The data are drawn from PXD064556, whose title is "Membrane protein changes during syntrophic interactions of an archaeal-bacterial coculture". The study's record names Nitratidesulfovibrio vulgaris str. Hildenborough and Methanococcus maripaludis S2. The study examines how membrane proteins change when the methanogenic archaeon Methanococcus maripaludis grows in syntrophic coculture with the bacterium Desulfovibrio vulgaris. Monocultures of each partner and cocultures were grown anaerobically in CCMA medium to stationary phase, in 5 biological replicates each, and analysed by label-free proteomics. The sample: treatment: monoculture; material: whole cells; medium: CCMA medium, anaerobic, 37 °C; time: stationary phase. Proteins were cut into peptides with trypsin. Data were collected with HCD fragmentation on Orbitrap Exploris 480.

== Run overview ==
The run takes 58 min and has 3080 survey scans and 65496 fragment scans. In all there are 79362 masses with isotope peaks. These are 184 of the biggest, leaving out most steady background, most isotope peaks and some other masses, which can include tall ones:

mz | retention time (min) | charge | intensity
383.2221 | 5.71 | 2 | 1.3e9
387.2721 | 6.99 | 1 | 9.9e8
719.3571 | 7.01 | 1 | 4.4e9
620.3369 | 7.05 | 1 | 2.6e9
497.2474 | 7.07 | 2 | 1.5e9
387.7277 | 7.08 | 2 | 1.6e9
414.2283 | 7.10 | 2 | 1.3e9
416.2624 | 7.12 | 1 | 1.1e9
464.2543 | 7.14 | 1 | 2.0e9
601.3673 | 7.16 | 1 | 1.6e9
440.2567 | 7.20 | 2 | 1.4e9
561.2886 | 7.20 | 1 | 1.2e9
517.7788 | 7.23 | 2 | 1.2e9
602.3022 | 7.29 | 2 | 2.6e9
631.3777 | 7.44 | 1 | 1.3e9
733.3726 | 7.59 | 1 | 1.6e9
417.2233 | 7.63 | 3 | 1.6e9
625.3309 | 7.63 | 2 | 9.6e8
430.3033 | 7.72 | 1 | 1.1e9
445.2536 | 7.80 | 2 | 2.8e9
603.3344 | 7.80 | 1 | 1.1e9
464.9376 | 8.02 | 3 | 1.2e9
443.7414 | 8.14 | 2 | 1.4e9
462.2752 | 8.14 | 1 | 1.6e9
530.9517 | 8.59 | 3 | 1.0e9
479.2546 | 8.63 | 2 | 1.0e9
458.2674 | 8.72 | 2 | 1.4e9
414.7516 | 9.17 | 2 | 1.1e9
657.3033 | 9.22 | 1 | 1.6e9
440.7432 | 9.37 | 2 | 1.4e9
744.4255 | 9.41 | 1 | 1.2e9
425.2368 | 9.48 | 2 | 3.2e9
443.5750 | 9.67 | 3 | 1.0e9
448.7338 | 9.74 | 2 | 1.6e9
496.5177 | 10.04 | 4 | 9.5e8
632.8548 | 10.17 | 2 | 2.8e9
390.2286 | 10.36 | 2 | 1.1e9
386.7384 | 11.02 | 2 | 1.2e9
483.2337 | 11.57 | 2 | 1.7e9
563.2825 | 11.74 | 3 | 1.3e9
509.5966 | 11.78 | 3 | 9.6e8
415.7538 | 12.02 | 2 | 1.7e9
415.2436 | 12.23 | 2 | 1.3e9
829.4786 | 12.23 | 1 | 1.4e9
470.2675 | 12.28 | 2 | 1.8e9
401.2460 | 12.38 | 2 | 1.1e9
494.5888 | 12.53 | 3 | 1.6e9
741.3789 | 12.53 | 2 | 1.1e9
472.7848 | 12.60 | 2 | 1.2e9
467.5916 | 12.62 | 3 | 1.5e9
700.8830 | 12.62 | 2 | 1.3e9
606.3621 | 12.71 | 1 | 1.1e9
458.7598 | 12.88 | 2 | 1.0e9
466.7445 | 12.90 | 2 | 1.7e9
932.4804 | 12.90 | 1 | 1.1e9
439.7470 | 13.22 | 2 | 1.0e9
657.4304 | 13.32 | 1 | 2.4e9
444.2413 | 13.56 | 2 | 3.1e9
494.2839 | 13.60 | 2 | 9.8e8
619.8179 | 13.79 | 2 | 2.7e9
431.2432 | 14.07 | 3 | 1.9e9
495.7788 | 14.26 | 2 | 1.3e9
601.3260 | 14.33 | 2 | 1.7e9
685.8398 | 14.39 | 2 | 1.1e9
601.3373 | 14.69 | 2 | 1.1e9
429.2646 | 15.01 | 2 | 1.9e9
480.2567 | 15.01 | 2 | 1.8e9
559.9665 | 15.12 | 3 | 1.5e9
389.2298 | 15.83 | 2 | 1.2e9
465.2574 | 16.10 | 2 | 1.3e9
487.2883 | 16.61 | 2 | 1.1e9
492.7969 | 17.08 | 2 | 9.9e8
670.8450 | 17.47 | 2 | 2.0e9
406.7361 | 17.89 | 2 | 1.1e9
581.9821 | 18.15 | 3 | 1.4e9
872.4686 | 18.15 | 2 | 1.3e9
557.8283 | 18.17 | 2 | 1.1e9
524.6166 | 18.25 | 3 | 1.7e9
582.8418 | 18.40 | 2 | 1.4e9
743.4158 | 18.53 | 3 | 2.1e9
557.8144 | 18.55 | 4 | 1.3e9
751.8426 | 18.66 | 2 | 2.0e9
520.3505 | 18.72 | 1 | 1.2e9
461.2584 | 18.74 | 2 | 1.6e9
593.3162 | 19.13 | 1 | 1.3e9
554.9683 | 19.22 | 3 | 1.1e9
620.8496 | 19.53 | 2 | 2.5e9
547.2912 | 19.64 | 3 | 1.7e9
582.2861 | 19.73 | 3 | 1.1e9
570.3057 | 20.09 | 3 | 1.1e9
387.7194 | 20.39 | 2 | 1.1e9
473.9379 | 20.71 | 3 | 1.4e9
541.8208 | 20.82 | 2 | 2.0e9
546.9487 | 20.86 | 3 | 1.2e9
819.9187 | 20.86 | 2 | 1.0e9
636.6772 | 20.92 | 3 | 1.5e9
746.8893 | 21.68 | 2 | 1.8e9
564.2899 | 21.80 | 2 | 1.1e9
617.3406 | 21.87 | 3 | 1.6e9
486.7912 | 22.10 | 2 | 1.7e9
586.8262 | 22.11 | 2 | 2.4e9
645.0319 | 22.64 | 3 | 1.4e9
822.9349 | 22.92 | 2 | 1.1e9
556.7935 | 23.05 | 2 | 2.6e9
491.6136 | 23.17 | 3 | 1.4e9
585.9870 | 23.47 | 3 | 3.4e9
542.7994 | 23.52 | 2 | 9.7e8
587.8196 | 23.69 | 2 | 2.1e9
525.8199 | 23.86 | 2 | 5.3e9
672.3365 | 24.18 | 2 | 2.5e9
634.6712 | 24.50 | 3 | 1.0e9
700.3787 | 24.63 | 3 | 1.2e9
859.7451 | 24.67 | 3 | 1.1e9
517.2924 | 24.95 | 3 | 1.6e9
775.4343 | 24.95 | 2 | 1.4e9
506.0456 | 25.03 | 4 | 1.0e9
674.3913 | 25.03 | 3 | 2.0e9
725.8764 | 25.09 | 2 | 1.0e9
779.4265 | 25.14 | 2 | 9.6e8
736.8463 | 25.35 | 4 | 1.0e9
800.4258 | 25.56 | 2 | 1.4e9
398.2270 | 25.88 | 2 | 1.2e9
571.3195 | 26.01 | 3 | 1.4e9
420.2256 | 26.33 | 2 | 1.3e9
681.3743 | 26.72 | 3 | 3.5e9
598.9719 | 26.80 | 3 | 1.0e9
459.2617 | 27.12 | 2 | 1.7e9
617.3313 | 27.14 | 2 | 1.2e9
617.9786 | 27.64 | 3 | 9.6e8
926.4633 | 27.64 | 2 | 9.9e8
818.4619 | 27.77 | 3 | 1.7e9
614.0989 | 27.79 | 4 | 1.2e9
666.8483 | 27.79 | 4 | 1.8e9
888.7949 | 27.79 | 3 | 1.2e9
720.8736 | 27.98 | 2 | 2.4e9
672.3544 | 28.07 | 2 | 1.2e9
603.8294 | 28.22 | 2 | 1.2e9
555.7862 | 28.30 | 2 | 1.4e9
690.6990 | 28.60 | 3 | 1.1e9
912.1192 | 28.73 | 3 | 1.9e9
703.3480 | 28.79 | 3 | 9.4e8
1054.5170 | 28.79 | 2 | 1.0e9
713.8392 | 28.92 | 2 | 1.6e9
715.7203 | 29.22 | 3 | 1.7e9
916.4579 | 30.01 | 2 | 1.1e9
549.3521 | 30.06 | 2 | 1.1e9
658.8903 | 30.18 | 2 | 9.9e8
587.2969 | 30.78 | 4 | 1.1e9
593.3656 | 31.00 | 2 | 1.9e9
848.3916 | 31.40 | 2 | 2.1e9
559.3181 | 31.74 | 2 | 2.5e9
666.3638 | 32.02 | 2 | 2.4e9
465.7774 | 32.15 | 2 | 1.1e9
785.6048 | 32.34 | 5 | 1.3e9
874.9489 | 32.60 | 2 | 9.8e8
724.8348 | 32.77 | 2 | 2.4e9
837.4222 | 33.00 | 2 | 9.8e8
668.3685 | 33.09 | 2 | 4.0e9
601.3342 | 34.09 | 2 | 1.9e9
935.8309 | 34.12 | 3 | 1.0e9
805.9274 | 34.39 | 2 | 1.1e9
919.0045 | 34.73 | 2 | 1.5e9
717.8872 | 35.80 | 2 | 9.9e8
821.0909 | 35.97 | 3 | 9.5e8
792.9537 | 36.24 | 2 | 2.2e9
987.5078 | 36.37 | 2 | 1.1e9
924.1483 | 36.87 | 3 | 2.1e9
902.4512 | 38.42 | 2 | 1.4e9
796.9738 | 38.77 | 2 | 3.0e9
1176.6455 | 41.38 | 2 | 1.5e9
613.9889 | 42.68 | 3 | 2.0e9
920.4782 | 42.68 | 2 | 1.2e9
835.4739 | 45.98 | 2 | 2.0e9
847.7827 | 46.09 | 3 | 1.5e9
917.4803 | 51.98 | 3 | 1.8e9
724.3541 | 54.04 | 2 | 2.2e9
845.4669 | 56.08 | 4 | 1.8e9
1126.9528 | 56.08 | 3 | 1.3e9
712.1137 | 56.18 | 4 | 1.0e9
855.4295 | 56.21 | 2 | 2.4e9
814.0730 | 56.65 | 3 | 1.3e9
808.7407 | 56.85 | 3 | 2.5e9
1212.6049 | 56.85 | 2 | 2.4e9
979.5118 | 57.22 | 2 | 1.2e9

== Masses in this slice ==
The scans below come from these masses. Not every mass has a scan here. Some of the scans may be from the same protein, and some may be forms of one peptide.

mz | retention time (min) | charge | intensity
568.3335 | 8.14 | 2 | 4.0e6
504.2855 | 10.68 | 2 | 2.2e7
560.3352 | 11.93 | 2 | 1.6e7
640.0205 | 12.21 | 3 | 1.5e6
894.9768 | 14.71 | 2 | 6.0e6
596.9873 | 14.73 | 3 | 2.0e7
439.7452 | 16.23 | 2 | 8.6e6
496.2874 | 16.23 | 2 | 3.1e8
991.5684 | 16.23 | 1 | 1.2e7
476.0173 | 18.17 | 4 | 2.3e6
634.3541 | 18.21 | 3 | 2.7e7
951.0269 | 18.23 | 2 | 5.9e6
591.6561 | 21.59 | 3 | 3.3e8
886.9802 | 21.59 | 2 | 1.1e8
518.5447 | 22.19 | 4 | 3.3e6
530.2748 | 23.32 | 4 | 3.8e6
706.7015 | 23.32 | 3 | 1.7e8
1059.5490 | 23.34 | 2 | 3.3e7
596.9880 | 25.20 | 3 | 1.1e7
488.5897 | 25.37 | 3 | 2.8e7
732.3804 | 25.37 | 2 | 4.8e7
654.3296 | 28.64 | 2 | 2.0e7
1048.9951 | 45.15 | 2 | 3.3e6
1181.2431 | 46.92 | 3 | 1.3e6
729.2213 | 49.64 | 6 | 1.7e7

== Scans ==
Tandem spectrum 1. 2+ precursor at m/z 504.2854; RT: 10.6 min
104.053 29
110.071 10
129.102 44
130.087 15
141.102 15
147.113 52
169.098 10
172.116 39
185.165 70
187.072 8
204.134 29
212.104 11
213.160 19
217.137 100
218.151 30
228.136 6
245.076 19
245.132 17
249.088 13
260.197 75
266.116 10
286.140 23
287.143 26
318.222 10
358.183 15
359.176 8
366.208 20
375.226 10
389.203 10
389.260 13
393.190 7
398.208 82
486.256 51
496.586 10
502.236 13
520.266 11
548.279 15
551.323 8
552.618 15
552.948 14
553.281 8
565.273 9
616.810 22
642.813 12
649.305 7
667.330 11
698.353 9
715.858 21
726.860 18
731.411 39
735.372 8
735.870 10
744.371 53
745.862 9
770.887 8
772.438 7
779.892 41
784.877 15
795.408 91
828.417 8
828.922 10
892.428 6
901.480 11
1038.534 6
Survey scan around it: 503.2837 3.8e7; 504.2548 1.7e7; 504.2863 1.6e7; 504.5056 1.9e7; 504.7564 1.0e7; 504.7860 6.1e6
Labelled peaks: 147.113 y1 +K | 551.323 y4 +KEF | 698.353 y5 +M(+15.99) | 795.408 y6 +P | 398.208 y6++ | 213.160 b2 +IV | 129.102 y1-H2O | 130.087 y1-NH3 | 731.411 y6-CH4SO | 366.208 y6-CH4SO++ | 389.203 y6-H2O++ | 185.165 a2 | 502.236 int. PM(+15.99)KE | 649.305 int. PM(+15.99)KEF | 104.053 M immonium
Assignment: IVPM(+15.99)KEFK
Confidence: 98%
Source protein: peptidylprolyl isomerase (slyD, Q6LZQ2)
Further peaks fit a co-eluting peptide: MINPAGPTHGHEIRPSDGK, charge 4, m/z 504.25; its peaks: 204.134 y2 | 245.132 b2 | 359.176 b3 | 772.438 y7 | 901.480 y8 | 1038.534 y9

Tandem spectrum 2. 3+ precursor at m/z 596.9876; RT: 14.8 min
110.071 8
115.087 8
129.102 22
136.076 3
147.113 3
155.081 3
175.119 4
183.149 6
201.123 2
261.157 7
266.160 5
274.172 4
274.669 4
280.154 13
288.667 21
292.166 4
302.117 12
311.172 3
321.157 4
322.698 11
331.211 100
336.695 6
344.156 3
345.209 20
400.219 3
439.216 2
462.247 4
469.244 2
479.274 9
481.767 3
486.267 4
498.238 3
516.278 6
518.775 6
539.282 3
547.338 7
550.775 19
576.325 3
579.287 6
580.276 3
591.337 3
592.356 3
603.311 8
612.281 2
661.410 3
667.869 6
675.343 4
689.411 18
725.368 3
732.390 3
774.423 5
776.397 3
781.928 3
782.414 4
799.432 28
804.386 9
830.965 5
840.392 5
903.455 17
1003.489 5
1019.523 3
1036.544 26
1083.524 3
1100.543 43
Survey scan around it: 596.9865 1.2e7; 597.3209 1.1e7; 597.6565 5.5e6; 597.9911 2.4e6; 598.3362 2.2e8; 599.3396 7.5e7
Labelled peaks: 147.113 y1 +K | 261.157 y2 +N | 603.311 y5 +NID | 799.432 y7 +PV | 400.219 y7++ | 1003.489 y9 +GM(+15.99) | 1100.543 y10 +P | 550.775 y10++ | 266.160 b2 +HK | 479.274 b4 +VN | 576.325 b5 +P | 288.667 b5++ | 689.411 b6 +I | 345.209 b6++ | 129.102 y1-H2O | 1036.544 y10-CH4SO | 1083.524 y10-NH3 | 518.775 y10-CH4SO++ | 462.247 b4-NH3 | 280.154 b5-NH3++ | 336.695 b6-NH3++ | 155.081 int. PG | 302.117 int. PGM(+15.99) | 311.172 int. VNP | 498.238 int. PGM(+15.99)PV | 539.282 int. PVNID | 612.281 int. PGM(+15.99)PVN | 110.071 H immonium
Assignment: HKVNPIPGM(+15.99)PVNIDNK
Confidence: 99%
Source protein: peptidylprolyl isomerase (slyD, Q6LZQ2)

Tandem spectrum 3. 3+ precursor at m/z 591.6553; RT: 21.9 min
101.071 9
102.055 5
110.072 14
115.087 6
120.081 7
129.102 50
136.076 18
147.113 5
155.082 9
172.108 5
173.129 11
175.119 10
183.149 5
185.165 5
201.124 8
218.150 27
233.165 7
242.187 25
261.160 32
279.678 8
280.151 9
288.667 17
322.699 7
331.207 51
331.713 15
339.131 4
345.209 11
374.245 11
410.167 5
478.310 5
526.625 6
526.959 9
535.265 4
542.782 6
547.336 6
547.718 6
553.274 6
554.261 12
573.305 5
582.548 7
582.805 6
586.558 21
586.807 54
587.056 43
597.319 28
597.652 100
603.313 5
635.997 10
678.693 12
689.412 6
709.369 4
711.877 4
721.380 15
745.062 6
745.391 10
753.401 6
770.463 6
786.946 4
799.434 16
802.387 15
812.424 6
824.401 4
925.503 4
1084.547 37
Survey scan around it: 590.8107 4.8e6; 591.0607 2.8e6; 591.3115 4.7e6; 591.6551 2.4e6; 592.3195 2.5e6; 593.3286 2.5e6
Relative to scan 2, this peptide measures about 16.00 Da lighter. The peaks in common include that scan's b5++, b6, b6++, y1, y2, y5 and y7. Moved by the same mass, divided by the ion's charge: that scan's y10 to 1084.547, y10++ to 542.782.
Labelled peaks: 147.113 y1 +K | 261.160 y2 +N | 603.313 y5 +NID | 799.434 y7 +PV | 1084.547 y10 +PGM | 542.782 y10++ | 288.667 b5++ | 689.412 b6 +I | 345.209 b6++ | 129.102 y1-H2O | 745.391 y14-H2O++ | 280.151 b5-NH3++ | 110.072 H immonium
Assignment: HKVNPIPGMPVNIDNK
Confidence: 90%
Source protein: peptidylprolyl isomerase (slyD, Q6LZQ2)

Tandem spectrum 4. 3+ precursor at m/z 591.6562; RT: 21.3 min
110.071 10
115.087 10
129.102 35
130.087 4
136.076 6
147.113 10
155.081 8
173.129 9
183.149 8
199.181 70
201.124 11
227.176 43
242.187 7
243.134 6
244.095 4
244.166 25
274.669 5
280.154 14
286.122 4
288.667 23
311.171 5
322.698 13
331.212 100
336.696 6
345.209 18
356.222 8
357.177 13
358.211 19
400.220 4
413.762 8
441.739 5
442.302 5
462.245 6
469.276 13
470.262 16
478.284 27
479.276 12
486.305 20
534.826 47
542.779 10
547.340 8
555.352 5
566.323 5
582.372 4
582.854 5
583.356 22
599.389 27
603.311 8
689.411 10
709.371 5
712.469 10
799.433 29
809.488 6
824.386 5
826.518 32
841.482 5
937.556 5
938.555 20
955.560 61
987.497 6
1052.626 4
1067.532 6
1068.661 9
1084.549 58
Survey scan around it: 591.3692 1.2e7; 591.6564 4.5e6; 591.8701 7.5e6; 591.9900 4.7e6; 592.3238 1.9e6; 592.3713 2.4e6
The same precursor as scan 3. Shared peaks include that scan's b5++, b6, b6++, y1, y5, y7, y10 and y10++.
Labelled peaks: 147.113 y1 +K | 603.311 y5 | 799.433 y7 +PV | 400.220 y7++ | 987.497 y9 +GM | 1084.549 y10 +P | 542.779 y10++ | 479.276 b4 | 288.667 b5++ +P | 689.411 b6 +I | 345.209 b6++ | 129.102 y1-H2O | 130.087 y1-NH3 | 462.245 b4-NH3 | 280.154 b5-NH3++ | 336.696 b6-NH3++ | 286.122 int. PGM | 311.171 int. VNP | 110.071 H immonium
Assignment: HKVNPIPGMPVNIDNK
Confidence: 90%
Source protein: peptidylprolyl isomerase (slyD, Q6LZQ2)
Further peaks fit a co-eluting peptide: ILENLIKNPK, charge 2, m/z 591.37; its peaks: 227.176 b2 | 244.166 y2 | 356.222 b3 | 358.211 y3 | 470.262 b4 | 486.305 y4 | 599.389 y5 | 712.469 y6 | 826.518 y7 | 955.560 y8

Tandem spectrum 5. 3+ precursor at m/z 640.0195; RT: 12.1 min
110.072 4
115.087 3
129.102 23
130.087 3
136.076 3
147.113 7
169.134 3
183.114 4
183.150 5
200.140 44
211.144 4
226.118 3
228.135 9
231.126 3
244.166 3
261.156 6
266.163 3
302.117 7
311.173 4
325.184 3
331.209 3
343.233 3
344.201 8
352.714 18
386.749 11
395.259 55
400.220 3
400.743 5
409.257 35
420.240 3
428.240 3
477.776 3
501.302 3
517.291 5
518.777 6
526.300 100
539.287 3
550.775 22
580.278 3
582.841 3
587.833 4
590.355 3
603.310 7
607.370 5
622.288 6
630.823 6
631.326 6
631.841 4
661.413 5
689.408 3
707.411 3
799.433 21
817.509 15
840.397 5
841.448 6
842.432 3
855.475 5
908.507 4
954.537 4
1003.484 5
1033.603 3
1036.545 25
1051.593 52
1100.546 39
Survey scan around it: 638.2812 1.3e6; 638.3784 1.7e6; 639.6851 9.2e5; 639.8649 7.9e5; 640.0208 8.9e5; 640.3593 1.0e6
Labelled peaks: 147.113 y1 +K | 261.156 y2 +N | 603.310 y5 +NID | 799.433 y7 +PV | 400.220 y7++ | 1003.484 y9 +GM(+15.99) | 1100.546 y10 +P | 550.775 y10++ | 266.163 b2 +KH | 607.370 b5 +KVN | 352.714 b6++ +P | 817.509 b7 +I | 409.257 b7++ | 129.102 y1-H2O | 130.087 y1-NH3 | 1036.545 y10-CH4SO | 518.777 y10-CH4SO++ | 344.201 b6-NH3++ | 400.743 b7-NH3++ | 477.776 b9-NH3++ | 302.117 int. PGM(+15.99) | 311.173 int. VNP | 539.287 int. PVNID | 110.072 H immonium
Assignment: KHKVNPIPGM(+15.99)PVNIDNK selected as M+1
Confidence: 95%
Source protein: peptidylprolyl isomerase (slyD, Q6LZQ2)

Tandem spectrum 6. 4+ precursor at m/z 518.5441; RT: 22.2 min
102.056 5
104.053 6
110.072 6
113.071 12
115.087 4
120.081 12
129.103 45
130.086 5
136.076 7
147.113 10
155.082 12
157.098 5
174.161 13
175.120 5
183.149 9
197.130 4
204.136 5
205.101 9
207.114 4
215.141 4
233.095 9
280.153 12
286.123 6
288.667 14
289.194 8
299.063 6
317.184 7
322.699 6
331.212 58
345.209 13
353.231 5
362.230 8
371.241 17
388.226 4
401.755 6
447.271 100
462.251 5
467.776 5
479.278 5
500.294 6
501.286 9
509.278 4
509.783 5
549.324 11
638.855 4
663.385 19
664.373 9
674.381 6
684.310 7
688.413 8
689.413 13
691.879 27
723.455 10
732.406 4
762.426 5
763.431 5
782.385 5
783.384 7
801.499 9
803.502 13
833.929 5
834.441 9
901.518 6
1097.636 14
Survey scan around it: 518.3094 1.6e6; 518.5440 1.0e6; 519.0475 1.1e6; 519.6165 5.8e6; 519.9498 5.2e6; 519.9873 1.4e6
Against scan 4, this peptide measures about 298.20 Da heavier. The peaks in common include scan 4's b4, b5++, b6, b6++ and y1. Moved by the same mass, divided by the ion's charge: that scan's y5 to 901.518 (y8 here), y7 to 1097.636 (y10 here), y7++ to 549.324 (y10++ here), y10++ to 691.879 (y13++ here).
Labelled peaks: 147.113 y1 +K | 204.136 y2 +G | 674.381 y6 | 901.518 y8 +NI | 1097.636 y10 +PV | 549.324 y10++ | 691.879 y13++ +PGM | 479.278 b4 | 288.667 b5++ +P | 689.413 b6 +I | 345.209 b6++ | 129.103 y1-H2O | 130.086 y1-NH3 | 462.251 b4-NH3 | 280.153 b5-NH3++ | 286.123 int. PGM | 104.053 M immonium | 110.072 H immonium
Assignment: HKVNPIPGMPVNIDNKIGK
Confidence: 90%
Source protein: peptidylprolyl isomerase (slyD, Q6LZQ2)

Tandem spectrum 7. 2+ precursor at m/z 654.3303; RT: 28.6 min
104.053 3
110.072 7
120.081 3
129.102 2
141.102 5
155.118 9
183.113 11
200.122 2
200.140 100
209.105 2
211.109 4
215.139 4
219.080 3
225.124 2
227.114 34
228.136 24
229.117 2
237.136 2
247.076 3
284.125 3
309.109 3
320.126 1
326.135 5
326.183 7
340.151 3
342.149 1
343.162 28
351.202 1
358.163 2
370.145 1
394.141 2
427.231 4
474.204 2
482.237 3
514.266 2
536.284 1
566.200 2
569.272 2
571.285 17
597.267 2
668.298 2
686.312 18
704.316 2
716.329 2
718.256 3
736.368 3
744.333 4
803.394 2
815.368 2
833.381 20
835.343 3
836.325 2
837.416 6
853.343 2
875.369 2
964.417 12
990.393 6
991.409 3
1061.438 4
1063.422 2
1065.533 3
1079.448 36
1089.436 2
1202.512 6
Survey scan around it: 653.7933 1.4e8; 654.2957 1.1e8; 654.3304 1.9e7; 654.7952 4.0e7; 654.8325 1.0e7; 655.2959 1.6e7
Labelled peaks: 351.202 y3 +FGK | 536.284 y5 +NA | 736.368 y7 +AE | 837.416 y8 +T | 1065.533 y10 +DL | 358.163 b3 +ELD | 129.102 y1-H2O | 225.124 b2-H2O | 340.151 b3-H2O | 215.139 a2 | 120.081 F immonium
Assignment: ELDLTAENAFGK
Confidence: 90%
Source protein: peptidylprolyl isomerase (slyD, Q6LZQ2)

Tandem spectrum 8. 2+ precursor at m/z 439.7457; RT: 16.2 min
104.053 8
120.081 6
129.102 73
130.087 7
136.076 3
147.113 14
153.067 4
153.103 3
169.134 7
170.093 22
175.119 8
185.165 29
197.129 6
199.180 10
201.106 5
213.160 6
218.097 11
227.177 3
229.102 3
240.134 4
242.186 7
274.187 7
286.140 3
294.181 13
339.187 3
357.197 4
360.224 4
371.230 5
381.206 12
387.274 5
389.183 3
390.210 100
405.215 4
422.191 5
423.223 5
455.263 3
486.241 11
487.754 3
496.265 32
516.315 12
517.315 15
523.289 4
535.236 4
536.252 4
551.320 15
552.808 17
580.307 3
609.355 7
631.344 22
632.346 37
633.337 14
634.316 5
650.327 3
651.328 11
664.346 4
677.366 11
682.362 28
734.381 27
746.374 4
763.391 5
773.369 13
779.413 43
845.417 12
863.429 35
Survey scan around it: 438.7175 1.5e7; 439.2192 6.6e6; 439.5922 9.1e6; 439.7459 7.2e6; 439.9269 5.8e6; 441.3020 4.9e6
Labelled peaks: 147.113 y1 +K | 294.181 y2 +F | 423.223 y3 +E | 551.320 y4 +K | 682.362 y5 +M | 779.413 y6 +P | 390.210 y6++ | 197.129 b2 +VP | 129.102 y1-H2O | 130.087 y1-NH3 | 405.215 y3-H2O | 664.346 y5-H2O | 381.206 y6-H2O++ | 169.134 a2 | 357.197 int. PMK | 389.183 int. MKE | 486.241 int. PMKE | 536.252 int. MKEF | 104.053 M immonium | 120.081 F immonium
Assignment: VPMKEFK
Confidence: 99%
Source protein: peptidylprolyl isomerase (slyD, Q6LZQ2)

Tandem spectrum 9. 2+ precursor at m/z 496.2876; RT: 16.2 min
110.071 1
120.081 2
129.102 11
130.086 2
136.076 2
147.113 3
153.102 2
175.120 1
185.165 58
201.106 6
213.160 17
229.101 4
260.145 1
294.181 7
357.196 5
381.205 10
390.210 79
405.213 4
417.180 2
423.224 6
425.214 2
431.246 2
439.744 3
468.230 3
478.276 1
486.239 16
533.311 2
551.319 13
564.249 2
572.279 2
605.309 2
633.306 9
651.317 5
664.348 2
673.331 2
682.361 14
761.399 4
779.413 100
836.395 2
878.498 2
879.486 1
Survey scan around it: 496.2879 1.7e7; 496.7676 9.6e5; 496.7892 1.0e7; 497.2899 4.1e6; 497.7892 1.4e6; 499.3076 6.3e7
Compared with scan 1, the neutral mass is about 16.00 Da lighter. Recurring here: that scan's b2, y1 and y4. Moved by the same mass, divided by the ion's charge: scan 1's y5 to 682.361, y6 to 779.413, y6++ to 390.210.
Labelled peaks: 147.113 y1 +K | 294.181 y2 +F | 423.224 y3 +E | 551.319 y4 +K | 682.361 y5 +M | 779.413 y6 +P | 390.210 y6++ | 439.744 y7++ +V | 213.160 b2 +IV | 129.102 y1-H2O | 130.086 y1-NH3 | 405.213 y3-H2O | 533.311 y4-H2O | 664.348 y5-H2O | 761.399 y6-H2O | 381.205 y6-H2O++ | 185.165 a2 | 201.106 int. PM-CO | 229.101 int. PM | 260.145 int. MK | 357.196 int. PMK | 486.239 int. PMKE | 633.306 int. PMKEF | 120.081 F immonium
Assignment: IVPMKEFK
Confidence: 99%
Source protein: peptidylprolyl isomerase (slyD, Q6LZQ2)

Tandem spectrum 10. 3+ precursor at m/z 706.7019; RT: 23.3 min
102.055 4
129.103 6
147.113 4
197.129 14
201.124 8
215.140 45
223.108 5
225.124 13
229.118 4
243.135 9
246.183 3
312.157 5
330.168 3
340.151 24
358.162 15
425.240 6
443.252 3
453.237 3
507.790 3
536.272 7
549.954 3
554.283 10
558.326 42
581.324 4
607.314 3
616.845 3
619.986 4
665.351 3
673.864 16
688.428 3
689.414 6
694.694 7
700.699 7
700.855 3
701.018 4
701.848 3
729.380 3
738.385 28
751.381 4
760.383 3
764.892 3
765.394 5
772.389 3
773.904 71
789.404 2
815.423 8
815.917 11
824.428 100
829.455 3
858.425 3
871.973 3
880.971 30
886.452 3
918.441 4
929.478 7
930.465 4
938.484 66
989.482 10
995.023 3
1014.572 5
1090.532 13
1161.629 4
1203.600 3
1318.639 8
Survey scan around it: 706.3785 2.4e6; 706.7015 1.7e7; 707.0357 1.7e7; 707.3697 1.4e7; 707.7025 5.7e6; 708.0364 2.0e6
Labelled peaks: 147.113 y1 +K | 246.183 y2 +V | 558.326 y5 +PSQ | 829.455 y7 +RD | 1014.572 y9 +GK | 507.790 y9++ | 581.324 y10++ +F | 616.845 y11++ +A | 673.864 y12++ +N | 738.385 y13++ +E | 773.904 y14++ +A | 824.428 y15++ +T | 880.971 y16++ +L | 938.484 y17++ +D | 995.023 y18++ +L | 243.135 b2 +EL | 358.162 b3 +D | 129.103 y1-H2O | 665.351 y12-NH3++ | 729.380 y13-H2O++ | 764.892 y14-H2O++ | 765.394 y14-NH3++ | 815.423 y15-H2O++ | 815.917 y15-NH3++ | 871.973 y16-H2O++ | 929.478 y17-H2O++ | 225.124 b2-H2O | 340.151 b3-H2O | 453.237 b4-H2O | 554.283 b5-H2O | 102.055 a1 | 215.140 a2 | 330.168 a3 | 700.699 precursor-H2O+++ | 701.018 precursor-NH3+++ | 201.124 int. LD-CO | 229.118 int. LD | 443.252 int. LDLT
Assignment: ELDLTAENAFGKRDPSQVK
Confidence: 99%
Source protein: peptidylprolyl isomerase (slyD, Q6LZQ2)

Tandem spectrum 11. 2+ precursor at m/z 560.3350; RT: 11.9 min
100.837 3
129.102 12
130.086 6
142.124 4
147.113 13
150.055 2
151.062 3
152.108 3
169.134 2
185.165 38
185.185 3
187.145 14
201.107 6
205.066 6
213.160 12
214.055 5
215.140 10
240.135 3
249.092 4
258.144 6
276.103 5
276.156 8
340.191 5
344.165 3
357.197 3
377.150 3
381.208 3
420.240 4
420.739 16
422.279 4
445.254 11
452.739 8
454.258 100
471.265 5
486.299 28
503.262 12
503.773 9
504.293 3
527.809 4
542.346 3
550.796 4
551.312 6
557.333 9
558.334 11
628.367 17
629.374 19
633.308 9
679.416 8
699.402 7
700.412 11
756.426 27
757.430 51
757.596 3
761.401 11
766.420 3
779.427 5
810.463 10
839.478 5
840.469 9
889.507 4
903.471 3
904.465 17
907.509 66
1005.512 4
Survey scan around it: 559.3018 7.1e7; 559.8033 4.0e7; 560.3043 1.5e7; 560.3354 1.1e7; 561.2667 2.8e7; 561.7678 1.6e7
Against scan 9, the neutral mass is about 128.09 Da heavier. Shared peaks include that scan's b2 and y1. Shifted by that mass, divided by the ion's charge: that scan's y2 to 422.279 (y3 here), y4 to 679.416 (y5 here), y5 to 810.463 (y6 here), y6 to 907.509 (y7 here), y6++ to 454.258 (y7++ here).
Labelled peaks: 147.113 y1 +K | 422.279 y3 +FK | 679.416 y5 +KE | 810.463 y6 +M | 907.509 y7 +P | 454.258 y7++ | 213.160 b2 +IV | 129.102 y1-H2O | 130.086 y1-NH3 | 445.254 y7-H2O++ | 185.165 a2 | 357.197 int. PMK | 633.308 int. PMKEF | 761.401 int. PMKEFK
Assignment: IVPMKEFKK
Confidence: 99%
Source protein: peptidylprolyl isomerase (slyD, Q6LZQ2)

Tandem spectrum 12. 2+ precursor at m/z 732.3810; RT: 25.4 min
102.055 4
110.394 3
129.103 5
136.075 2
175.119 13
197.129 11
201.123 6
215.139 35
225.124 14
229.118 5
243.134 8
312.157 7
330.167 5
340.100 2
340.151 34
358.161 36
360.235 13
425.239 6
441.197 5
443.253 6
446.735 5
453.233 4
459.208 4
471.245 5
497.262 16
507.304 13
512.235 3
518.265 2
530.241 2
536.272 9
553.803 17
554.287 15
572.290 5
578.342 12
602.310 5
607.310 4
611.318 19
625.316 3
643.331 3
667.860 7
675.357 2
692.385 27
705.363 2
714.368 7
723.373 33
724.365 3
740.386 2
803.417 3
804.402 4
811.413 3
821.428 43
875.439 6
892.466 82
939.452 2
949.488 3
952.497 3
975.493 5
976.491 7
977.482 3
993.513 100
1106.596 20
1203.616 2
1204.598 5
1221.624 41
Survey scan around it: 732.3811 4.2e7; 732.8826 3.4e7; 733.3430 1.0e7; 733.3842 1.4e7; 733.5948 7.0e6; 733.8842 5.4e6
Relative to scan 7, this peptide measures about 156.10 Da heavier. Recurring here: that scan's b3. Shifted by that mass: scan 7's y3 to 507.304 (y4 here), y5 to 692.385 (y6 here), y7 to 892.466 (y8 here), y8 to 993.513 (y9 here), y10 to 1221.624 (y11 here).
Labelled peaks: 175.119 y1 +R | 360.235 y3 +GK | 507.304 y4 +F | 578.342 y5 +A | 692.385 y6 +N | 821.428 y7 +E | 892.466 y8 +A | 446.735 y8++ | 993.513 y9 +T | 497.262 y9++ | 1106.596 y10 +L | 553.803 y10++ | 1221.624 y11 +D | 611.318 y11++ | 667.860 y12++ +L | 243.134 b2 +EL | 358.161 b3 +D | 471.245 b4 +L | 572.290 b5 +T | 643.331 b6 +A | 675.357 y6-NH3 | 803.417 y7-H2O | 804.402 y7-NH3 | 875.439 y8-NH3 | 975.493 y9-H2O | 976.491 y9-NH3 | 1203.616 y11-H2O | 1204.598 y11-NH3 | 602.310 y11-H2O++ | 225.124 b2-H2O | 340.151 b3-H2O | 453.233 b4-H2O | 554.287 b5-H2O | 625.316 b6-H2O | 102.055 a1 | 215.139 a2 | 330.167 a3 | 443.253 a4 | 723.373 precursor-H2O++ | 201.123 int. LD-CO | 229.118 int. LD
Assignment: ELDLTAENAFGKR
Confidence: 99%
Source protein: peptidylprolyl isomerase (slyD, Q6LZQ2)

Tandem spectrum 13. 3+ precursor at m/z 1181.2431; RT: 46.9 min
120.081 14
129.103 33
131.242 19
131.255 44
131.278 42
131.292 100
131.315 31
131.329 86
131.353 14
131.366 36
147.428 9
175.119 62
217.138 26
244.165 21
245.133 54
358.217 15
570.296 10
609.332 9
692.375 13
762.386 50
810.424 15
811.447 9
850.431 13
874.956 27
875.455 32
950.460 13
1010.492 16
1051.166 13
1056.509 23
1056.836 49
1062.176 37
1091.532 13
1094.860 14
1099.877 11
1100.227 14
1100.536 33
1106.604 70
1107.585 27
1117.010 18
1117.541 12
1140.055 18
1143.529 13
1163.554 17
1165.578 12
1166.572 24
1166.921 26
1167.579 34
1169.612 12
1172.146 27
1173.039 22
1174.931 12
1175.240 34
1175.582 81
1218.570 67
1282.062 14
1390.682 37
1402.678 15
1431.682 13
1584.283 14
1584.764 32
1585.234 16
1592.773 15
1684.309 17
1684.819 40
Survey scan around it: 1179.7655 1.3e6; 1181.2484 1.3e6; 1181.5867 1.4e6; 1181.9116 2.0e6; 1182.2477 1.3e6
Labelled peaks: 175.119 y1 +R | 692.375 y6 | 1106.604 y10 | 810.424 y14++ | 874.956 y15++ +E | 1140.055 y20++ | 1390.682 y25++ | 1592.773 y29++ | 1062.176 y29+++ | 1099.877 y30+++ +I | 245.133 b2 +ML | 358.217 b3 +I | 762.386 b7 | 1218.570 b22++ | 1684.309 b31++ | 217.138 a2 | 1175.240 precursor-H2O+++ | 1175.582 precursor-NH3+++ | 120.081 F immonium | 875.455 y15++ isotope | 1684.819 b31++ isotope
Assignment: MLIPGLDGAIMEMNVGEERELDLTAENAFGKR with a sodium ion in place of a proton (+21.982 Da) (unlocalised)
Confidence: 40%
Source protein: peptidylprolyl isomerase (slyD, Q6LZQ2), if the peptide is right

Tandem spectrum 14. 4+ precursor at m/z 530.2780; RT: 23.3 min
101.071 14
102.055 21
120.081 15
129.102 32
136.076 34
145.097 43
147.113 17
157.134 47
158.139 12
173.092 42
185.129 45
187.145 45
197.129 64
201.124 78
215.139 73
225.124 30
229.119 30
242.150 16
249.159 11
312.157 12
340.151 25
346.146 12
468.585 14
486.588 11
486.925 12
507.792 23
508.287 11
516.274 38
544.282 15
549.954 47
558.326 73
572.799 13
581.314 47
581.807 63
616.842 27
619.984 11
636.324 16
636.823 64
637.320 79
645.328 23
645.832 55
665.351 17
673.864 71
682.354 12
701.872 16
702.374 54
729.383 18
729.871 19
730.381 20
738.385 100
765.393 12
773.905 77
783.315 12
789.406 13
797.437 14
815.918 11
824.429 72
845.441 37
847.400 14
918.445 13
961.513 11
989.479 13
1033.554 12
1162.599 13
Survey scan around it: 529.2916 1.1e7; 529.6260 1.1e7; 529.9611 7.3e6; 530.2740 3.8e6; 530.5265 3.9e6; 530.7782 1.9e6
The same neutral mass as scan 10, at another charge and at about the same time. Recurring here: that scan's y1, y5, y9++, y11++, y12++, y13++, y14++ and y15++.
Labelled peaks: 147.113 y1 +K | 558.326 y5 | 507.792 y9++ | 616.842 y11++ +AF | 673.864 y12++ +N | 738.385 y13++ +E | 773.905 y14++ +A | 516.274 y14+++ | 824.429 y15++ +T | 549.954 y15+++ | 645.328 b12++ | 129.102 y1-H2O | 665.351 y12-NH3++ | 729.383 y13-H2O++ | 729.871 y13-NH3++ | 765.393 y14-NH3++ | 815.918 y15-NH3++ | 225.124 b2-H2O | 340.151 b3-H2O | 636.324 b12-H2O++ | 102.055 a1 | 215.139 a2 | 145.097 int. TA-CO | 173.092 int. TA | 201.124 int. LD-CO | 229.119 int. LD | 101.071 Q immonium | 120.081 F immonium
Assignment: ELDLTAENAFGKRDPSQVK
Confidence: 99%
Source protein: peptidylprolyl isomerase (slyD, Q6LZQ2)

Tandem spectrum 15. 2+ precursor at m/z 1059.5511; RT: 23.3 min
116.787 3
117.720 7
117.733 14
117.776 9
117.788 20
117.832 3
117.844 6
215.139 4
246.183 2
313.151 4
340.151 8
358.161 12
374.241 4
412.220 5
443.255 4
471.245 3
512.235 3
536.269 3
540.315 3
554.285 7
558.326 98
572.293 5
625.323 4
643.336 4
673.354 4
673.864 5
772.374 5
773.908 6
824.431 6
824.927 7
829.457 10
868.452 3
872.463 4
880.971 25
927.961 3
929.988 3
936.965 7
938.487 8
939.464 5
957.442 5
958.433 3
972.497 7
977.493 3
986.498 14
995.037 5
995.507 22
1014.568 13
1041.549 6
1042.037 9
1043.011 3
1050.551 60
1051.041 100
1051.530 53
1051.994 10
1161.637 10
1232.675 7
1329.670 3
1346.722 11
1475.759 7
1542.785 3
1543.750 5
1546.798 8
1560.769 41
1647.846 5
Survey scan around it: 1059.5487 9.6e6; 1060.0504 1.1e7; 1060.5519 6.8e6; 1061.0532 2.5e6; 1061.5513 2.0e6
The same neutral mass as scan 10, in a different charge state and at about the same time. Recurring here: scan 10's y7, y9, y12++, y14++, y15++, y16++, y17++ and y18++.
Labelled peaks: 246.183 y2 +VK | 374.241 y3 +Q | 558.326 y5 +PS | 673.354 y6 +D | 829.457 y7 +R | 1014.568 y9 +GK | 1161.637 y10 +F | 1232.675 y11 +A | 1346.722 y12 +N | 673.864 y12++ | 1475.759 y13 +E | 1546.798 y14 +A | 773.908 y14++ | 1647.846 y15 +T | 824.431 y15++ | 880.971 y16++ +L | 938.487 y17++ +D | 995.037 y18++ +L | 358.161 b3 +ELD | 471.245 b4 +L | 572.293 b5 +T | 643.336 b6 +A | 772.374 b7 +E | 957.442 b9 +NA | 1560.769 b14 | 936.965 b17++ +PSQ | 986.498 b18++ +V | 443.255 y4-H2O | 540.315 y5-H2O | 872.463 y16-NH3++ | 340.151 b3-H2O | 554.285 b5-H2O | 625.323 b6-H2O | 1542.785 b14-H2O | 1543.750 b14-NH3 | 927.961 b17-H2O++ | 977.493 b18-H2O++ | 215.139 a2 | 1050.551 precursor-H2O++ | 1051.041 precursor-NH3++ | 313.151 int. PSQ | 412.220 int. PSQV | 824.927 y15++ isotope
Assignment: ELDLTAENAFGKRDPSQVK
Confidence: 99%
Source protein: peptidylprolyl isomerase (slyD, Q6LZQ2)

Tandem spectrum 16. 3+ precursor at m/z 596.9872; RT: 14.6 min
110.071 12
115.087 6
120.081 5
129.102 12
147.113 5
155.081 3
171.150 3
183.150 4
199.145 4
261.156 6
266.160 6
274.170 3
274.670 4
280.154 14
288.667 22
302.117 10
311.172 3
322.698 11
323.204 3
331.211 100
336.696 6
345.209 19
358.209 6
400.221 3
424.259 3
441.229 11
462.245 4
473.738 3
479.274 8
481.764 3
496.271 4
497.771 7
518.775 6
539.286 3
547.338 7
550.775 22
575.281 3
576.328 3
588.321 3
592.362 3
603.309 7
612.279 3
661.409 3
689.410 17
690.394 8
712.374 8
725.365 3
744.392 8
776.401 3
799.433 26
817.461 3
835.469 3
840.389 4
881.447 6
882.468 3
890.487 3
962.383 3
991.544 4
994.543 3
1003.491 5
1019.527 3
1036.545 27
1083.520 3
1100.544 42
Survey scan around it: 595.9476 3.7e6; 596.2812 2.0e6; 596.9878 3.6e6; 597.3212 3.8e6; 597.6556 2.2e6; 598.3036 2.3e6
The same precursor as scan 2 and at about the same time. Recurring here: that scan's y1, y2, y5, y7, y7++, y9, y10 and y10++.
Labelled peaks: 147.113 y1 +K | 261.156 y2 +N | 603.309 y5 +NID | 799.433 y7 +PV | 400.221 y7++ | 473.738 y8++ +M(+15.99) | 1003.491 y9 +G | 1100.544 y10 +P | 550.775 y10++ | 266.160 b2 +HK | 479.274 b4 +VN | 576.328 b5 +P | 288.667 b5++ | 689.410 b6 +I | 345.209 b6++ | 129.102 y1-H2O | 882.468 y8-CH4SO | 1036.545 y10-CH4SO | 1083.520 y10-NH3 | 518.775 y10-CH4SO++ | 462.245 b4-NH3 | 280.154 b5-NH3++ | 336.696 b6-NH3++ | 155.081 int. PG | 302.117 int. PGM(+15.99) | 311.172 int. VNP | 424.259 int. VNPI | 539.286 int. PVNID | 612.279 int. PGM(+15.99)PVN | 110.071 H immonium
Assignment: HKVNPIPGM(+15.99)PVNIDNK
Confidence: 99%
Source protein: peptidylprolyl isomerase (slyD, Q6LZQ2)
Further peaks fit a co-eluting peptide: VVIHGESLPNK, charge 2, m/z 596.84; its peaks: 199.145 b2 | 358.209 y3 | 744.392 y7 | 835.469 b8 | 881.447 y8

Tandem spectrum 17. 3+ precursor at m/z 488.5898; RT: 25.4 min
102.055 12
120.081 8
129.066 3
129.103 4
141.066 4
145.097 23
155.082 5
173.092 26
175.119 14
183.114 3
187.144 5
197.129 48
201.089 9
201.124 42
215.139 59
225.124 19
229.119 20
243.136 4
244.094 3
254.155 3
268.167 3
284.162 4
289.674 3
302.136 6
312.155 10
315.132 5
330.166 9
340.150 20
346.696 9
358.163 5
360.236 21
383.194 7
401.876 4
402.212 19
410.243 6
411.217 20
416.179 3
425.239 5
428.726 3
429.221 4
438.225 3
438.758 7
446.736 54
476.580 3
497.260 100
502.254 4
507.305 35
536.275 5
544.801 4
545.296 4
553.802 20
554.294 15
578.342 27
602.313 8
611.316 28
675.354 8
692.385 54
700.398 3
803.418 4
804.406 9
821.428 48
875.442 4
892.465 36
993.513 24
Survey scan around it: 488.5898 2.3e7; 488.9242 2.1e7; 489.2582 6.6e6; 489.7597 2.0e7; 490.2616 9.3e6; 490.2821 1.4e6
The same neutral mass as scan 12, in a different charge state and at about the same time. Shared peaks include that scan's y6, y7, y8, y8++, y9, y9++, y10++ and y11++.
Labelled peaks: 175.119 y1 +R | 360.236 y3 +GK | 507.305 y4 +F | 254.155 y4++ | 578.342 y5 +A | 289.674 y5++ | 692.385 y6 +N | 346.696 y6++ | 821.428 y7 +E | 411.217 y7++ | 892.465 y8 +A | 446.736 y8++ | 993.513 y9 +T | 497.260 y9++ | 553.802 y10++ +L | 611.316 y11++ +D | 243.136 b2 +EL | 358.163 b3 +D | 675.354 y6-NH3 | 803.418 y7-H2O | 804.406 y7-NH3 | 402.212 y7-H2O++ | 875.442 y8-NH3 | 438.225 y8-NH3++ | 544.801 y10-H2O++ | 602.313 y11-H2O++ | 225.124 b2-H2O | 340.150 b3-H2O | 102.055 a1 | 215.139 a2 | 330.166 a3 | 145.097 int. TA-CO | 155.082 int. TA-H2O | 173.092 int. TA | 201.089 int. AE | 201.124 int. LD-CO | 229.119 int. LD | 244.094 int. EN | 302.136 int. TAE | 315.132 int. AEN | 416.179 int. TAEN | 120.081 F immonium
Assignment: ELDLTAENAFGKR
Confidence: 99%
Source protein: peptidylprolyl isomerase (slyD, Q6LZQ2)

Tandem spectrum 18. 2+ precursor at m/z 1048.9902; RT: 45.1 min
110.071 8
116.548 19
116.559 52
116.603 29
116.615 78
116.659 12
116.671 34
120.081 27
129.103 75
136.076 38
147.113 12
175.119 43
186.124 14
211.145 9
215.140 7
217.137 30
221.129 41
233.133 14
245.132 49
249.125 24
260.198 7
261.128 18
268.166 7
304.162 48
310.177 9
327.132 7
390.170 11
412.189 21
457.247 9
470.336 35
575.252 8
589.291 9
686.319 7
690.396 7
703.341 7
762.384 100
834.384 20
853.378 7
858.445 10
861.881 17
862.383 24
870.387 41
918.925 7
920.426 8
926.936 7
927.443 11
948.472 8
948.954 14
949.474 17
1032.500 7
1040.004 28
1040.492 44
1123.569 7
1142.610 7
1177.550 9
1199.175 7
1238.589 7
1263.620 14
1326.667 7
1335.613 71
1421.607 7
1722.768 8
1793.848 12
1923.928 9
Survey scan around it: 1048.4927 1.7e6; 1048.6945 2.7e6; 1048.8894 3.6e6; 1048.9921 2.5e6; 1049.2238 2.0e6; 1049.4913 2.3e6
Labelled peaks: 175.119 y1 +R | 304.162 y2 +E | 589.291 y5 +VGE | 703.341 y6 +N | 834.384 y7 +M | 1335.613 y12 | 870.387 y16++ | 926.936 y17++ +I | 245.132 b2 +ML | 762.384 b7 | 1263.620 b12 | 1793.848 b17 | 686.319 y6-NH3 | 1722.768 y16-NH3 | 861.881 y16-NH3++ | 217.137 a2 | 1040.004 precursor-H2O++ | 1040.492 precursor-NH3++ | 211.145 int. IP | 268.166 int. IPG | 862.383 y16-NH3++ isotope | 927.443 y17++ isotope
Assignment: MLIPGLDGAIMEMNVGEER with a sodium ion in place of a proton (+21.982 Da); the site is not settled
Confidence: 40%
Source protein: peptidylprolyl isomerase (slyD, Q6LZQ2), if the peptide is right

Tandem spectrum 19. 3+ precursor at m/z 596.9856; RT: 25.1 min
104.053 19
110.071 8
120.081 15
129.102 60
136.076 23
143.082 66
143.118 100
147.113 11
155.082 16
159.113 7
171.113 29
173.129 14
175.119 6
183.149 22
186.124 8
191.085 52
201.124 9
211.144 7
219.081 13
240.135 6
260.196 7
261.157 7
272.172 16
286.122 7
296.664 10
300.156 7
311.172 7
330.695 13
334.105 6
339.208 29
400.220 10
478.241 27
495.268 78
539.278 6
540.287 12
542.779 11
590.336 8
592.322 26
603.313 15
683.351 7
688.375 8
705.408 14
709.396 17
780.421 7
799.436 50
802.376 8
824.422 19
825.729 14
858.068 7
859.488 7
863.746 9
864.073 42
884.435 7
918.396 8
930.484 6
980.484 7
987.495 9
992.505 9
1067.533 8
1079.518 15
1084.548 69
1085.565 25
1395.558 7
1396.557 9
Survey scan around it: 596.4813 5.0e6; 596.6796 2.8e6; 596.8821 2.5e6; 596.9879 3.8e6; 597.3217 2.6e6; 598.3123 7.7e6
Same precursor as scan 16, but 10 min later. A modification may sit on another residue here, which would move the fragments between the two sites. The peaks in common include that scan's y1, y2, y5, y7 and y7++.
Labelled peaks: 147.113 y1 +K | 261.157 y2 +N | 603.313 y5 +NID | 799.436 y7 +PV | 400.220 y7++ | 930.484 y8 +M | 987.495 y9 +G | 1084.548 y10 +P | 542.779 y10++ | 495.268 b4 | 592.322 b5 +P | 296.664 b5++ | 705.408 b6 +I | 859.488 b8 +PG | 129.102 y1-H2O | 1067.533 y10-NH3 | 478.241 b4-NH3 | 688.375 b6-NH3 | 286.122 int. PGM | 311.172 int. VNP | 104.053 M immonium | 110.071 H immonium
Assignment: H(+15.99)KVNPIPGMPVNIDNK
Confidence: 60%
Source protein: peptidylprolyl isomerase (slyD, Q6LZQ2), if the peptide is right

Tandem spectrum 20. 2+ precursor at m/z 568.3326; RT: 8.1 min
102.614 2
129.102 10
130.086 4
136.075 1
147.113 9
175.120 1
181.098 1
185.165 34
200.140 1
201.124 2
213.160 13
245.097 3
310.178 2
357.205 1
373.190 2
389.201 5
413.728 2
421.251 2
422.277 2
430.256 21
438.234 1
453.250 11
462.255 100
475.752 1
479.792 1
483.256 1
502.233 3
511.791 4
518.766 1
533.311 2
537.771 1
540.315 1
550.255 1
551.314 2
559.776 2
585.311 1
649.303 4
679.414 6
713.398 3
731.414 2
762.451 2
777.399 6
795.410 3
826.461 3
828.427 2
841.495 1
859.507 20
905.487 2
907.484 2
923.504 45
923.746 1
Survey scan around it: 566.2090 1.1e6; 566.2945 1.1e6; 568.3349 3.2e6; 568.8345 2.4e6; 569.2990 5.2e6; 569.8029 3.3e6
Compared with scan 11, the neutral mass is about 16.00 Da heavier. Shared peaks include scan 11's b2, y1, y3 and y5. Shifted by that mass, divided by the ion's charge: that scan's y7 to 923.504, y7++ to 462.255.
Labelled peaks: 147.113 y1 +K | 422.277 y3 +FK | 551.314 y4 +E | 679.414 y5 +K | 413.728 y6++ +M(+15.99) | 923.504 y7 +P | 462.255 y7++ | 511.791 y8++ +V | 213.160 b2 +IV | 129.102 y1-H2O | 130.086 y1-NH3 | 533.311 y4-H2O | 762.451 y6-CH4SO | 859.507 y7-CH4SO | 905.487 y7-H2O | 430.256 y7-CH4SO++ | 453.250 y7-H2O++ | 479.792 y8-CH4SO++ | 185.165 a2 | 245.097 int. PM(+15.99) | 373.190 int. PM(+15.99)K | 502.233 int. PM(+15.99)KE | 649.303 int. PM(+15.99)KEF | 777.399 int. PM(+15.99)KEFK
Assignment: IVPM(+15.99)KEFKK
Confidence: 99%
Source protein: peptidylprolyl isomerase (slyD, Q6LZQ2)

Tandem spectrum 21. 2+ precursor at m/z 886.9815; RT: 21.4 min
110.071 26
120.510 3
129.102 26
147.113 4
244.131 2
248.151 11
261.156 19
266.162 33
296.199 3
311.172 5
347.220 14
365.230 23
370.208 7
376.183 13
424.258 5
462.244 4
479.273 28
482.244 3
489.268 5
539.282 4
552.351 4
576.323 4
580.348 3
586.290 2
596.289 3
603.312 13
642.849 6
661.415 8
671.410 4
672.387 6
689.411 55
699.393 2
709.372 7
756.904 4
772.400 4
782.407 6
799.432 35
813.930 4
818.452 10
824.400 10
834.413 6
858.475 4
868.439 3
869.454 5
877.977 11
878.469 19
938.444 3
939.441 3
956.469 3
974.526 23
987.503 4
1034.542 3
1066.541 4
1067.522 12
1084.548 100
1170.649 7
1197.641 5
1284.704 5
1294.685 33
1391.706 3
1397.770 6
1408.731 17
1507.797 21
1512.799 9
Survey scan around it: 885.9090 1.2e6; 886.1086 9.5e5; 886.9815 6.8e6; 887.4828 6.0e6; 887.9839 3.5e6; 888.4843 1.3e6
Same neutral mass as scan 4, at another charge and at about the same time. Shared peaks include scan 4's b4, b6, y1, y5, y7, y9 and y10.
Labelled peaks: 147.113 y1 +K | 261.156 y2 +N | 376.183 y3 +D | 489.268 y4 +I | 603.312 y5 +N | 799.432 y7 +PV | 987.503 y9 +GM | 1084.548 y10 +P | 1197.641 y11 +I | 1294.685 y12 +P | 1408.731 y13 +N | 1507.797 y14 +V | 818.452 y15++ +K | 266.162 b2 +HK | 365.230 b3 +V | 479.273 b4 +N | 576.323 b5 +P | 689.411 b6 +I | 974.526 b9 +PGM | 1170.649 b11 +PV | 642.849 b12++ +N | 1397.770 b13 +I | 699.393 b13++ | 1512.799 b14 +D | 756.904 b14++ | 813.930 b15++ +N | 129.102 y1-H2O | 244.131 y2-NH3 | 586.290 y5-NH3 | 782.407 y7-NH3 | 1066.541 y10-H2O | 1067.522 y10-NH3 | 1391.706 y13-NH3 | 248.151 b2-H2O | 347.220 b3-H2O | 462.244 b4-NH3 | 672.387 b6-NH3 | 661.415 a6 | 877.977 precursor-H2O++ | 878.469 precursor-NH3++ | 311.172 int. VNP | 424.258 int. VNPI | 482.244 int. PGMPV | 539.282 int. PVNID | 596.289 int. PGMPVN | 110.071 H immonium
Assignment: HKVNPIPGMPVNIDNK
Confidence: 99%
Source protein: peptidylprolyl isomerase (slyD, Q6LZQ2)

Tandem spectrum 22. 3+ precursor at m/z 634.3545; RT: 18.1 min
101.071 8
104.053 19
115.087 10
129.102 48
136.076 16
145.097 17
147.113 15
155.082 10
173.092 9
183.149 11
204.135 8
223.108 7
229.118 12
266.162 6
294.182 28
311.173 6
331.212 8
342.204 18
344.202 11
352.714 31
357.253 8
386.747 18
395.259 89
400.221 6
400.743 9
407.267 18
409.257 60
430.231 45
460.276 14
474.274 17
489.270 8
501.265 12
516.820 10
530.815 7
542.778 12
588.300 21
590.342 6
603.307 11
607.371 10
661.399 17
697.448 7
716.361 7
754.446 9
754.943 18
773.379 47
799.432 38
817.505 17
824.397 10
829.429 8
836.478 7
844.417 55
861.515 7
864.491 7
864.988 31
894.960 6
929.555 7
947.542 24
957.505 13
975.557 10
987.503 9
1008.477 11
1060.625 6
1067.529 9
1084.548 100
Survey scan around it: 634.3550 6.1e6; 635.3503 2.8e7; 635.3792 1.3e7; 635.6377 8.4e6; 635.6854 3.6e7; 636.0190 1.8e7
Against scan 21, the neutral mass is about 128.09 Da heavier. The peaks in common include that scan's y1, y4, y5, y7, y9 and y10. Moved by the same mass: scan 21's b4 to 607.371 (b5 here), b6 to 817.505 (b7 here).
Labelled peaks: 147.113 y1 +K | 489.270 y4 +IDN | 603.307 y5 +N | 799.432 y7 +PV | 400.221 y7++ | 987.503 y9 +GM | 1084.548 y10 +P | 542.778 y10++ | 266.162 b2 +KH | 607.371 b5 +KVN | 352.714 b6++ +P | 817.505 b7 +I | 409.257 b7++ | 129.102 y1-H2O | 1067.529 y10-NH3 | 590.342 b5-NH3 | 344.202 b6-NH3++ | 400.743 b7-NH3++ | 311.173 int. VNP | 104.053 M immonium
Assignment: KHKVNPIPGMPVNIDNK
Confidence: 99%
Source protein: peptidylprolyl isomerase (slyD, Q6LZQ2)
Further peaks fit a co-eluting peptide: MKKPVISYIAGQSAPEGK, charge 3, m/z 635.35; its peaks: 204.135 y2 | 430.231 y4 | 501.265 y5 | 588.300 y6 | 697.448 b6 | 716.361 y7 | 773.379 y8 | 844.417 y9 | 947.542 b8 | 957.505 y10 | 1060.625 b9

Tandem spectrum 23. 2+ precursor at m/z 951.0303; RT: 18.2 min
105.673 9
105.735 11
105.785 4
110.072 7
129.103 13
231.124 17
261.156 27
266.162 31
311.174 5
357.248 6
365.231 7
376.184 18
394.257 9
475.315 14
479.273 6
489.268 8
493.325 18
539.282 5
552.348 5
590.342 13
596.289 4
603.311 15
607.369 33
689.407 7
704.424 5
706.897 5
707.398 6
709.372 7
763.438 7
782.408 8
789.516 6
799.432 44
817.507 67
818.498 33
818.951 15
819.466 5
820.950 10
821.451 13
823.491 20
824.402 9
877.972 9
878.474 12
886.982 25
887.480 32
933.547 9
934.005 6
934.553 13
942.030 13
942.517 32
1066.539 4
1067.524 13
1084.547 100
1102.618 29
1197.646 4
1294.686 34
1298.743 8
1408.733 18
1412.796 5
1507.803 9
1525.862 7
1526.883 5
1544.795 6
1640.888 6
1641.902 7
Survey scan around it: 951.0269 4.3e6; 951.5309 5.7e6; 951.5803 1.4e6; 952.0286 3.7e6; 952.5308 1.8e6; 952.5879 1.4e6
The same neutral mass as scan 22, at another charge and at about the same time. The peaks in common include that scan's b2, b5, b7, y4, y5, y7 and y10.
Labelled peaks: 261.156 y2 +NK | 376.184 y3 +D | 489.268 y4 +I | 603.311 y5 +N | 799.432 y7 +PV | 1084.547 y10 +PGM | 1294.686 y12 +PI | 1408.733 y13 +N | 1507.803 y14 +V | 886.982 y16++ +HK | 266.162 b2 +KH | 394.257 b3 +K | 493.325 b4 +V | 607.369 b5 +N | 704.424 b6 +P | 817.507 b7 +I | 1102.618 b10 +PGM | 1298.743 b12 +PV | 1412.796 b13 +N | 706.897 b13++ | 1525.862 b14 +I | 763.438 b14++ | 1640.888 b15 +D | 820.950 b15++ | 877.972 b16++ +N | 129.103 y1-H2O | 782.408 y7-NH3 | 1066.539 y10-H2O | 1067.524 y10-NH3 | 878.474 y16-NH3++ | 475.315 b4-H2O | 590.342 b5-NH3 | 789.516 a7 | 942.030 precursor-H2O++ | 942.517 precursor-NH3++ | 311.174 int. VNP | 365.231 int. HKV | 479.273 int. HKVN | 539.282 int. PVNID | 596.289 int. PGMPVN | 110.072 H immonium | 707.398 b13++ isotope | 821.451 b15++ isotope | 887.480 y16++ isotope | 1641.902 b15 isotope
Assignment: KHKVNPIPGMPVNIDNK
Confidence: 99%
Source protein: peptidylprolyl isomerase (slyD, Q6LZQ2)

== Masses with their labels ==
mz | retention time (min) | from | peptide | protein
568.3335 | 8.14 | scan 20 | IVPM(+15.99)KEFKK | slyD
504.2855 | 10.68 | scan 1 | IVPM(+15.99)KEFK | slyD
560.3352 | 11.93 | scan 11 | IVPMKEFKK | slyD
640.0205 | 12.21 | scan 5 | KHKVNPIPGM(+15.99)PVNIDNK selected as M+1 | slyD
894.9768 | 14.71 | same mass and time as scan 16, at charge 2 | HKVNPIPGM(+15.99)PVNIDNK | slyD
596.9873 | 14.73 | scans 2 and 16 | HKVNPIPGM(+15.99)PVNIDNK | slyD
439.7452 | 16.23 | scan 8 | VPMKEFK | slyD
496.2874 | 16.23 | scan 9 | IVPMKEFK | slyD
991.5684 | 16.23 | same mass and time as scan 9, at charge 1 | IVPMKEFK | slyD
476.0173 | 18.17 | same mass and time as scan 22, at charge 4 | KHKVNPIPGMPVNIDNK | slyD
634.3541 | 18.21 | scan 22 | KHKVNPIPGMPVNIDNK | slyD
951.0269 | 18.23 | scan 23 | KHKVNPIPGMPVNIDNK | slyD
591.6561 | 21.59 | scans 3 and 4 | HKVNPIPGMPVNIDNK | slyD
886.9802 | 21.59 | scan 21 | HKVNPIPGMPVNIDNK | slyD
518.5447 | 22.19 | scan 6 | HKVNPIPGMPVNIDNKIGK | slyD
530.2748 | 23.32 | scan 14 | ELDLTAENAFGKRDPSQVK | slyD
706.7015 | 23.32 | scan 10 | ELDLTAENAFGKRDPSQVK | slyD
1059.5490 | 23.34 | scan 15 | ELDLTAENAFGKRDPSQVK | slyD
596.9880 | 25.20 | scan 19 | H(+15.99)KVNPIPGMPVNIDNK (uncertain) | slyD, if the peptide is right
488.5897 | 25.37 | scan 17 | ELDLTAENAFGKR | slyD
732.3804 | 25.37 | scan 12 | ELDLTAENAFGKR | slyD
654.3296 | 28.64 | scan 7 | ELDLTAENAFGK | slyD
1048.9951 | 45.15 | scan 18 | MLIPGLDGAIMEMNVGEER plus a sodium ion in place of a proton (+21.982 Da), site not determined (only a guess) | slyD, if the peptide is right
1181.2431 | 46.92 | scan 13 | MLIPGLDGAIMEMNVGEERELDLTAENAFGKR, carrying a sodium ion in place of a proton (+21.982 Da) at an undetermined site (only a guess) | slyD, if the peptide is right
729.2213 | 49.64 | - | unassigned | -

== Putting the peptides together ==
- Scans 1, 2, 3, 4, 5, 6, 7, 8, 9, 10, 11, 12, 14, 15, 16, 17, 20, 21, 22 and 23: 9 peptides of peptidylprolyl isomerase (slyD, Q6LZQ2). These scans cover residues 70-116 of its 228 residues. Scans 13, 18 and 19 may belong here too.